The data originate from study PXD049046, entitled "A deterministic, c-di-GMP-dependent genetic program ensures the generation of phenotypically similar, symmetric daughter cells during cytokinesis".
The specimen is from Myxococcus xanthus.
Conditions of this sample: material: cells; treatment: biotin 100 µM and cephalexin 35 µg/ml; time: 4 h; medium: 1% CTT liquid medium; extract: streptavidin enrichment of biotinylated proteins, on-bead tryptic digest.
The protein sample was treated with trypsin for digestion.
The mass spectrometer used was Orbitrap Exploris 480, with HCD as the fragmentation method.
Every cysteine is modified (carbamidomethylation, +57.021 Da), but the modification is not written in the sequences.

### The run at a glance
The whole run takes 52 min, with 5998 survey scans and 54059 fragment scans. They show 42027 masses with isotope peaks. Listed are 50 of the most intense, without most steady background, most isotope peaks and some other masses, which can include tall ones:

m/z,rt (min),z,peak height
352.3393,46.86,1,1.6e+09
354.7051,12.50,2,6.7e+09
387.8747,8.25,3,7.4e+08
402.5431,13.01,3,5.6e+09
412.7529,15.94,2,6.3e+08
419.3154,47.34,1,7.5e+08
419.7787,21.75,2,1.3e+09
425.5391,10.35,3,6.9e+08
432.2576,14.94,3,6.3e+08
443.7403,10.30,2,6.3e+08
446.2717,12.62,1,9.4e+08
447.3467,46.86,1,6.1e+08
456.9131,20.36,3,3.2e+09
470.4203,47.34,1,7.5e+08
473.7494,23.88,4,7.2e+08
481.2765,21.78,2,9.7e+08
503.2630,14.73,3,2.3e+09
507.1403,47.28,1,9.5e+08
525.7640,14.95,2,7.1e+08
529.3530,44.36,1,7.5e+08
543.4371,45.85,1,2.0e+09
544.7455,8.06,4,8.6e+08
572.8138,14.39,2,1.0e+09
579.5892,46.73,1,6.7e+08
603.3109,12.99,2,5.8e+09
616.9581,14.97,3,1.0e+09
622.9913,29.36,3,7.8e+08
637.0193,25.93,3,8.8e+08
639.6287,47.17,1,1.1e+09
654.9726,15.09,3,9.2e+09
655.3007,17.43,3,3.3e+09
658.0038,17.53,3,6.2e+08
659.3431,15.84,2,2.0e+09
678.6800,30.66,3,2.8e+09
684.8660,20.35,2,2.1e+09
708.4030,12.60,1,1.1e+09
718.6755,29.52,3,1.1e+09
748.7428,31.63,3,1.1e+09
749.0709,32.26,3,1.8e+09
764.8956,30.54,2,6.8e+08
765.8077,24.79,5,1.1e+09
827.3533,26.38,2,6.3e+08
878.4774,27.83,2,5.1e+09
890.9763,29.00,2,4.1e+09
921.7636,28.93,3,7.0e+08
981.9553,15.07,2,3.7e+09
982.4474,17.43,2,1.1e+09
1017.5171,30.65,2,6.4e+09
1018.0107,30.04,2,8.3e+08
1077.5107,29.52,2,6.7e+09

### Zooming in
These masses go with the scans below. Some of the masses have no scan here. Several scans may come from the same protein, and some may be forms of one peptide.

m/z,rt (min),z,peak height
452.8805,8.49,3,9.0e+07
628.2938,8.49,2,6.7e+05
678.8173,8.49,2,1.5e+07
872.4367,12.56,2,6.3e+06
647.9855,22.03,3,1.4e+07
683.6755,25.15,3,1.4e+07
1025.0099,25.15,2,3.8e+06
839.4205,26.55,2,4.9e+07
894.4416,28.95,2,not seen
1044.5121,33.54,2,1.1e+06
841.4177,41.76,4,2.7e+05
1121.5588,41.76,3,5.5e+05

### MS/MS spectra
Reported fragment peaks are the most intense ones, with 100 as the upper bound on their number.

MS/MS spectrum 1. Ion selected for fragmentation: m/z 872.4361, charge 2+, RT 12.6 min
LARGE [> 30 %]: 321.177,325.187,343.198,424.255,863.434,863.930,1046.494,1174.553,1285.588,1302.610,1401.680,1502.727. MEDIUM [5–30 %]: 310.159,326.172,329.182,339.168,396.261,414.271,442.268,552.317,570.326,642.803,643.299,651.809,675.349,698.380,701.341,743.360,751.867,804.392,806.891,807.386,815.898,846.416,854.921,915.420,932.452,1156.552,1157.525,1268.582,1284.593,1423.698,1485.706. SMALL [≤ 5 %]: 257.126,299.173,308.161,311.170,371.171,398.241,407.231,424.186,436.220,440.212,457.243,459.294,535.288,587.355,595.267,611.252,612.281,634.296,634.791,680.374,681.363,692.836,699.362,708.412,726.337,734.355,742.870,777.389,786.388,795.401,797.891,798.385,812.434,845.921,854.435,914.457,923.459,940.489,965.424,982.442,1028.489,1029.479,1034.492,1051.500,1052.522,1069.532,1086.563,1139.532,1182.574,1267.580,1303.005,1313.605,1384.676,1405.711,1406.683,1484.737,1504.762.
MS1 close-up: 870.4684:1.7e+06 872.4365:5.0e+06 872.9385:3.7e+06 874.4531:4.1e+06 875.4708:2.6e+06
Peptide call: LQTVQQNQEK[+226.0776]SSK [90%]
From: General secretory system II protein E, N-terminal domain protein (MXAN_1090, Q1DDC3)
Marked peaks: int(QQ) 257.126, int(QTV-H2O) 311.170, y3 321.177, b3-H2O 325.187, b3-NH3 326.172, int(QTV) 329.182, b3 343.198, a4 414.271, b4-H2O 424.255, b4 442.268, int(QTVQ) 457.243, b5-H2O 552.317, b5 570.326, int(QEK[+226.0776]) 612.281, y9-H2O++ 642.803, y9-NH3++ 643.299, y9++ 651.809, y4 675.349, b6-H2O 680.374, b6-NH3 681.363, y10-NH3++ 692.836, b6 698.380, y10++ 701.341, y11-NH3++ 743.360, y11++ 751.867, y5-H2O 786.388, b7-NH3 795.401, y5 804.392, y12-H2O++ 806.891, y12-NH3++ 807.386, b7 812.434, y12++ 815.898, precursor-H2O++ 863.434, precursor-NH3++ 863.930, y6-NH3 915.420, b8-NH3 923.459, y6 932.452, b8 940.489, y7-H2O 1028.489, y7 1046.494, b9 1069.532, y8-H2O 1156.552, y8-NH3 1157.525, y8 1174.553, y9-H2O 1284.593, y9-NH3 1285.588, y9 1302.610, y10 1401.680, b10-NH3 1406.683, b10 1423.698, y11-NH3 1485.706, y11 1502.727

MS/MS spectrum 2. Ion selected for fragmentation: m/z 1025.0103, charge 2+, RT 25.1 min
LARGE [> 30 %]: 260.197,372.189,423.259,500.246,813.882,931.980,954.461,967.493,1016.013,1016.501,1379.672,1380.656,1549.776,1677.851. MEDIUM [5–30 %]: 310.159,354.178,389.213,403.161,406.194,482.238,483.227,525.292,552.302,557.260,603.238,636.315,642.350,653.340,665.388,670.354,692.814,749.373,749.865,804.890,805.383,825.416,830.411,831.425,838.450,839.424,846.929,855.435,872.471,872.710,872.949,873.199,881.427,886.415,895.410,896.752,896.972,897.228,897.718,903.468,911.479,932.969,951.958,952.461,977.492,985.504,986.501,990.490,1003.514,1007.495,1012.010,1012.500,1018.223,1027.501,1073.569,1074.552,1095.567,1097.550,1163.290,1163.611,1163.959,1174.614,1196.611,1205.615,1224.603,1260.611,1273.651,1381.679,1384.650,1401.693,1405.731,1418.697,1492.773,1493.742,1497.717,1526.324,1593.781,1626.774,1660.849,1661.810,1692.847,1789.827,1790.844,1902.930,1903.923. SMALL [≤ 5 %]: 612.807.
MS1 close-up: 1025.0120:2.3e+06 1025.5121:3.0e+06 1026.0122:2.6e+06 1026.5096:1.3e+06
Peptide call: DAGKQGLK[+226.0776]AECLEYIK [30%]
From: MbtH-like domain protein (MXAN_3118, Q1D7Q2), if the peptide is right
Marked peaks: y2 260.197, b4-H2O 354.178, b4 372.189, y3 423.259, b5-H2O 482.238, b5-NH3 483.227, b5 500.246, y4 552.302, b6 557.260, b10++ 612.807, y5 665.388, b7 670.354, b11++ 692.814, b12++ 749.373, b13-H2O++ 804.890, b13-NH3++ 805.383, b13++ 813.882, y6 825.416, y12-H2O++ 830.411, y12++ 839.424, b14-H2O++ 886.415, b14++ 895.410, y13++ 903.468, y14++ 931.980, b15++ 951.958, b15++ 13C 952.461, y7 954.461, y15++ 967.493, b8-NH3 1007.495, precursor-H2O++ 1016.013, precursor-NH3++ 1016.501, b9 1095.567, a10 1196.611, b10 1224.603, y9 1379.672, b11 1384.650, y10 1492.773, b12 1497.717, y11 1549.776, b13 1626.774, y12 1677.851, b14 1789.827, b14 13C 1790.844, b15 1902.930, b15 13C 1903.923

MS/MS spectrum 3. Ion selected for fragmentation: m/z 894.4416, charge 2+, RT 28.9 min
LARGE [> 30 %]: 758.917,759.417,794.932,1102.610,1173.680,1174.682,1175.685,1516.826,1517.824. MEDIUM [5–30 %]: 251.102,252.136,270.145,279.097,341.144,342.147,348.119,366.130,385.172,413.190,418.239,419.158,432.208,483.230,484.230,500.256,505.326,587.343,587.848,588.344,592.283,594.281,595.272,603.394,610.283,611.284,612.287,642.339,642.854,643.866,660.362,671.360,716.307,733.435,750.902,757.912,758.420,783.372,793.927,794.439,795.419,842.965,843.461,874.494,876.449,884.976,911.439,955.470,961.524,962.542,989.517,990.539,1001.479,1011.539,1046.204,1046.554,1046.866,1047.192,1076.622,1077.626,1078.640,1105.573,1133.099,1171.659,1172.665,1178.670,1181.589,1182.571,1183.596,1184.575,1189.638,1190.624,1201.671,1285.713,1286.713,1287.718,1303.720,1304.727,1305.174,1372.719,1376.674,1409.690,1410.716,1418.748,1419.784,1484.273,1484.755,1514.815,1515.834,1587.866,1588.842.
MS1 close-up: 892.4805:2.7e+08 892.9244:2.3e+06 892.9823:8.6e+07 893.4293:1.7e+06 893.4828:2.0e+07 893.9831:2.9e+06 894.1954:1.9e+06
Peptide call: no peptide assigned

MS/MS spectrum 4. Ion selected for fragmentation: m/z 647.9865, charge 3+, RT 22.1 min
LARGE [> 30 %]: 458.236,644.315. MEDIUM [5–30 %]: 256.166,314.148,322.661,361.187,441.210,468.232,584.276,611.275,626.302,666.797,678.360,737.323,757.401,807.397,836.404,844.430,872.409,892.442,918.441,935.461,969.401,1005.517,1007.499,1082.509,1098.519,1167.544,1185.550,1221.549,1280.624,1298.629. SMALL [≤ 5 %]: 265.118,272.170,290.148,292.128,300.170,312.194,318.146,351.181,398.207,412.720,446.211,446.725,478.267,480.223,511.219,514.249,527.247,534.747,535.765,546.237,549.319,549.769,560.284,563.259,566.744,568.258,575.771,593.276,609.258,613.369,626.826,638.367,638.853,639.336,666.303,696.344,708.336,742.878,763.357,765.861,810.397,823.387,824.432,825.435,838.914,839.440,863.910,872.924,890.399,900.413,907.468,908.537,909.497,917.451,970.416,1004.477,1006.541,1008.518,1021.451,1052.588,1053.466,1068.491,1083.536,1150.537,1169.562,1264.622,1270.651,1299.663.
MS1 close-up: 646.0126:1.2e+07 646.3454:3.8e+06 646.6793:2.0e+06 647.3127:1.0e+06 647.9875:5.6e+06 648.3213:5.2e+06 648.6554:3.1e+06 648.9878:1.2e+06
Peptide call: VVVNHEEQYSIWPADR [99%]
From: MbtH-like domain protein (MXAN_3118, Q1D7Q2)
Marked peaks: y2 290.148, int(QY) 292.128, int(IW) 300.170, y5-NH3++ 314.148, y5++ 322.661, y3 361.187, y4-NH3 441.210, y4 458.236, b8++ 468.232, int(VNHE) 480.223, b5 549.319, b9++ 549.769, b10-H2O++ 584.276, b10++ 593.276, y5-H2O 626.302, y5 644.315, b6 678.360, y6 757.401, y12++ 765.861, b7 807.397, y7 844.430, y14-NH3++ 863.910, y14++ 872.409, a8 907.468, b8-H2O 917.451, b8-NH3 918.441, b8 935.461, y8 1007.499, b9 1098.519, b10-H2O 1167.544, b10 1185.550, a11 1270.651, b11-H2O 1280.624, b11 1298.629

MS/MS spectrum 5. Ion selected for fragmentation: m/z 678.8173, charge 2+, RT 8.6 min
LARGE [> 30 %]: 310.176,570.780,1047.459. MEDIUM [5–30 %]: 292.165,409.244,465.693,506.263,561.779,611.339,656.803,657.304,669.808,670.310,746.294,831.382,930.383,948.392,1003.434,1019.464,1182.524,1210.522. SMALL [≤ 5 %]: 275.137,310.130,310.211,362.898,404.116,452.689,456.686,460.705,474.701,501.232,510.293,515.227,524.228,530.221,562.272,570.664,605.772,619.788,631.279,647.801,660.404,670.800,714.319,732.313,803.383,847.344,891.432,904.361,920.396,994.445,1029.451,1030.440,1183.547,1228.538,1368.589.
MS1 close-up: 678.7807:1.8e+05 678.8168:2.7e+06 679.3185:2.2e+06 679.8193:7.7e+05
Peptide call: TDEREDTTVYK [99%]
From: MbtH-like domain protein (MXAN_3118, Q1D7Q2)
Marked peaks: y2-H2O 292.165, y2 310.176, y3 409.244, b8-H2O++ 465.693, b8++ 474.701, y8++ 506.263, y4 510.293, b9-H2O++ 515.227, b9++ 524.228, int(DERE) 530.221, y9-H2O++ 561.779, y9-NH3++ 562.272, y9++ 570.780, y5 611.339, precursor-H2O++ 669.808, precursor-NH3++ 670.310, b6 746.294, b7 847.344, a8 920.396, b8-H2O 930.383, b8 948.392, a9 1019.464, b9-H2O 1029.451, b9-NH3 1030.440, b9 1047.459, a10 1182.524, b10 1210.522

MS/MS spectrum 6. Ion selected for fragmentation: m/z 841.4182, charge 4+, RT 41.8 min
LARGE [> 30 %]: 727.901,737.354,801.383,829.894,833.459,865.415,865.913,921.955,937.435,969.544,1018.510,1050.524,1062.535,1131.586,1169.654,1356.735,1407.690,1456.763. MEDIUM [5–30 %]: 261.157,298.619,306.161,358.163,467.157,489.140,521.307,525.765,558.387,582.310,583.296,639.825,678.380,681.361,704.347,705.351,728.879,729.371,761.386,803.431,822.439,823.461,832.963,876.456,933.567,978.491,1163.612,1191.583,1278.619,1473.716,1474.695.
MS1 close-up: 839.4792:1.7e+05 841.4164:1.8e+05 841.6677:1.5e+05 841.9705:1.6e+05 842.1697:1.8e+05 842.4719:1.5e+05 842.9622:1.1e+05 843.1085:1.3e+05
Peptide call: APAPGAGASAADILDEILAGGAPANEWTDEDLKR [90%]
From: General secretory system II protein E, N-terminal domain protein (MXAN_1090, Q1DDC3)
Marked peaks: int(LDE) 358.163, y12++ 737.354, y14++ 801.383, y15++ 829.894, y16++ 865.415, y16++ 13C 865.913, y7 876.456, y17++ 921.955, b12 937.435, y18++ 978.491, b13 1050.524, y8 1062.535, b14 1163.612, y9 1191.583, b15 1278.619, b16 1407.690, y12 1473.716
Further peaks fit a co-eluting peptide: LLTGESLFTTVFLNK (2+), giving y2 261.157, y4 521.307, y8 969.544, y10 1169.654, y13 1456.763

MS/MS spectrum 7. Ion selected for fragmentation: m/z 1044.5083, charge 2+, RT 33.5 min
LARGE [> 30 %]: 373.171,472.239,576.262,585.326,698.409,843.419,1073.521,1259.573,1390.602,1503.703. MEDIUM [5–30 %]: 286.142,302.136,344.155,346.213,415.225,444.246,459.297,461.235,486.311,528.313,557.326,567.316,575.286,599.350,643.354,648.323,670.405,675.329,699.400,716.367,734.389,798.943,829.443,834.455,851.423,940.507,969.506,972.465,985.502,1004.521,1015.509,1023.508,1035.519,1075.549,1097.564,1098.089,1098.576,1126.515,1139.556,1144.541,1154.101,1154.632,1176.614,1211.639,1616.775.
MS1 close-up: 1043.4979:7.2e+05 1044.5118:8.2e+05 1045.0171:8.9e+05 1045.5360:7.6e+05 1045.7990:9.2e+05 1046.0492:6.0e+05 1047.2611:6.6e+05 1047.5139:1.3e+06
Peptide call: SDVAVLLMDATEPAVDQDAK [99%]
From: GTPase Der (der, Q1D5X5)
Marked peaks: int(DVA) 286.142, b3 302.136, b4 373.171, a5 444.246, y4 461.235, b5 472.239, a6 557.326, b6-H2O 567.316, y5 576.262, b6 585.326, y6 675.329, b7 698.409, b8 829.443, y8 843.419, y9 972.465, b10 1015.509, precursor-H2O++ 1035.519, y10 1073.521, y11 1144.541, y12 1259.573, y13 1390.602, y14 1503.703, y15 1616.775

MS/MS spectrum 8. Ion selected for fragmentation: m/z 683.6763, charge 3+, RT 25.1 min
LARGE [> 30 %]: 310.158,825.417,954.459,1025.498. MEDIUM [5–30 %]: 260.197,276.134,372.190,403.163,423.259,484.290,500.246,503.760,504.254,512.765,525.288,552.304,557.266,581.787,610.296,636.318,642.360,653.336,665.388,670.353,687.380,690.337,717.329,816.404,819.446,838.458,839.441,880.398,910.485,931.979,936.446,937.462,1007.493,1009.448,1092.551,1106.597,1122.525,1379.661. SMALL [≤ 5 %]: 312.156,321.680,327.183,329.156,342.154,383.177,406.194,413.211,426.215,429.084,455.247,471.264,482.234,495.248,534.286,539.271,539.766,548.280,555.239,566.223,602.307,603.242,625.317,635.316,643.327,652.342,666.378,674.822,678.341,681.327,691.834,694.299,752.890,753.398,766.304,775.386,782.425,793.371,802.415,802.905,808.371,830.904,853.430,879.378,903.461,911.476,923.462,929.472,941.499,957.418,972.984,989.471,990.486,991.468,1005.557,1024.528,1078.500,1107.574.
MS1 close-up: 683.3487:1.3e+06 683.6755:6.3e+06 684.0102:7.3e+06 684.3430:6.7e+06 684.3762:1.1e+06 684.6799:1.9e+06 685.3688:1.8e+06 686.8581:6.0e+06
Peptide call: DAGKQGLK[+226.0776]AECLEYIK [90%]
From: MbtH-like domain protein (MXAN_3118, Q1D7Q2)
Marked peaks: y2 260.197, b4 372.190, int(ECL) 403.163, int(LEY) 406.194, y6++ 413.211, y3 423.259, int(K[+226.0776]A) 426.215, b5-H2O 482.234, b5 500.246, b8-H2O++ 503.760, b8-NH3++ 504.254, b8++ 512.765, int(GLK[+226.0776]) 525.288, y4-H2O 534.286, b9-H2O++ 539.271, b9-NH3++ 539.766, b9++ 548.280, y4 552.304, b6 557.266, int(CLEY) 566.223, a7 642.360, b7-H2O 652.342, y5 665.388, b7 670.353, y9-H2O++ 681.327, y9++ 690.337, y11++ 775.386, y6 825.417, y12-NH3++ 830.904, y13++ 903.461, y14-NH3++ 923.462, y14++ 931.979, y7-H2O 936.446, y7 954.459, b8-NH3 1007.493, b8 1024.528, y8 1025.498, y9 1379.661

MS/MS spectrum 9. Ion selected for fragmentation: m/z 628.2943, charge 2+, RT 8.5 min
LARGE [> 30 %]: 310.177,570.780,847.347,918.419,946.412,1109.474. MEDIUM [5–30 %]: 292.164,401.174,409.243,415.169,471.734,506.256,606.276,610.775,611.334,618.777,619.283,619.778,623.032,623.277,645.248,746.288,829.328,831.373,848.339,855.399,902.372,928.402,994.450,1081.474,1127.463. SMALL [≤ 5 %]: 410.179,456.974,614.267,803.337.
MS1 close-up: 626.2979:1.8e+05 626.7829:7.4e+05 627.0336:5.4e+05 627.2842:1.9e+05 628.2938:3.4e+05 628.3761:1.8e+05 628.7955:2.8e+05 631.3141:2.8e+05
Against scan 5, this peptide measures about 101.05 Da lighter. The two peak together, so the shorter may have broken off the longer in the ion source. Recurring here: that scan's y2, y3, y5, y8++ and y9++. Moved by the same mass: that scan's b6 to 645.248 (b5 here), b7 to 746.288 (b6 here), b8 to 847.347 (b7 here), b9 to 946.412 (b8 here), b10 to 1109.474 (b9 here).
Peptide call: DEREDTTVYK [99%]
From: MbtH-like domain protein (MXAN_3118, Q1D7Q2)
Marked peaks: y2-H2O 292.164, y2 310.177, b3 401.174, y3 409.243, b7-H2O++ 415.169, y8++ 506.256, y9++ 570.780, y5 611.334, precursor-H2O++ 619.283, precursor-NH3++ 619.778, b5 645.248, b6 746.288, b7-H2O 829.328, b7 847.347, y7 855.399, a8 918.419, b8-H2O 928.402, b8 946.412, a9 1081.474, b9 1109.474

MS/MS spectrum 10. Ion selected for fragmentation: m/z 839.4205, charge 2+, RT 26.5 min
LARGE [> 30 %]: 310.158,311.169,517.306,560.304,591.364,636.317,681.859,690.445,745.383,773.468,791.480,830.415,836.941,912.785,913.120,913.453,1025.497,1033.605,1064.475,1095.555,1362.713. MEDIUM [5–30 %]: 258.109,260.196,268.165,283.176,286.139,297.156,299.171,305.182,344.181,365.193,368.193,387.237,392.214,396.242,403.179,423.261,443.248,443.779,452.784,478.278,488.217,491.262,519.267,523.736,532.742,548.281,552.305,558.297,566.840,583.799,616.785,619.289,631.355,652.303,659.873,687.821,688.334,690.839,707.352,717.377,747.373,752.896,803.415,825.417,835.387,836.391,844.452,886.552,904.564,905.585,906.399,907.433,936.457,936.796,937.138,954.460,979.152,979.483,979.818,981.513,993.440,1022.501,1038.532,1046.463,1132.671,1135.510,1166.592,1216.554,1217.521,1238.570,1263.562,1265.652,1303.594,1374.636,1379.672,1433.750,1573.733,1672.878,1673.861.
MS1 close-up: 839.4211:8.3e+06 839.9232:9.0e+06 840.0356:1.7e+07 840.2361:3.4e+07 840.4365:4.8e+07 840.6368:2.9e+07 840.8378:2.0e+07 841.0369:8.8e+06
Compared with scan 8, the neutral mass is about 371.18 Da lighter. The peaks in common include that scan's y2, y3, y4, y6, y7, y8 and y9. Shifted by that mass: that scan's b7 to 299.171 (b3 here).
Peptide call: QGLK[+226.0776]AECLEYIK [90%]
From: MbtH-like domain protein (MXAN_3118, Q1D7Q2)
Marked peaks: y2 260.196, b3 299.171, y3 423.261, y4 552.305, b9-H2O++ 619.289, b4-NH3 636.317, b5-NH3 707.352, y6 825.417, precursor-H2O++ 830.415, b6-NH3 836.391, y7-H2O 936.457, y7 954.460, y8 1025.497, y9 1379.672

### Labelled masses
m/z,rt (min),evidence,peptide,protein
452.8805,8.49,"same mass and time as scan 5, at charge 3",TDEREDTTVYK,MbtH-like domain protein (Q1D7Q2)
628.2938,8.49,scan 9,DEREDTTVYK,MbtH-like domain protein (Q1D7Q2)
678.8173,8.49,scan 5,TDEREDTTVYK,MbtH-like domain protein (Q1D7Q2)
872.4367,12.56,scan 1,LQTVQQNQEK[+226.0776]SSK,"General secretory system II protein E, N-terminal domain protein (Q1DDC3)"
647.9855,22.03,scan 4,VVVNHEEQYSIWPADR,MbtH-like domain protein (Q1D7Q2)
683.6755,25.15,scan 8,DAGKQGLK[+226.0776]AECLEYIK,MbtH-like domain protein (Q1D7Q2)
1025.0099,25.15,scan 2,DAGKQGLK[+226.0776]AECLEYIK (only a guess),"MbtH-like domain protein (Q1D7Q2), if the peptide is right"
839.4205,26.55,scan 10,QGLK[+226.0776]AECLEYIK,MbtH-like domain protein (Q1D7Q2)
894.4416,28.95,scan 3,unknown,-
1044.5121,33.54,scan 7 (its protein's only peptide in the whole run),SDVAVLLMDATEPAVDQDAK,der (rests on one peptide)
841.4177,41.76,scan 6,APAPGAGASAADILDEILAGGAPANEWTDEDLKR,"General secretory system II protein E, N-terminal domain protein (Q1DDC3)"
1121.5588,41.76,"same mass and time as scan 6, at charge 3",APAPGAGASAADILDEILAGGAPANEWTDEDLKR,"General secretory system II protein E, N-terminal domain protein (Q1DDC3)"

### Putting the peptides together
- Scans 1 and 6: 2 peptides of General secretory system II protein E, N-terminal domain protein (MXAN_1090, Q1DDC3). These scans cover residues 208-254 of its 280 residues.
- Scans 4, 5, 8, 9 and 10: 5 peptides of MbtH-like domain protein (MXAN_3118, Q1D7Q2). These scans cover residues 2-28 and 36-51 of its 71 residues. Scan 2 may belong here too.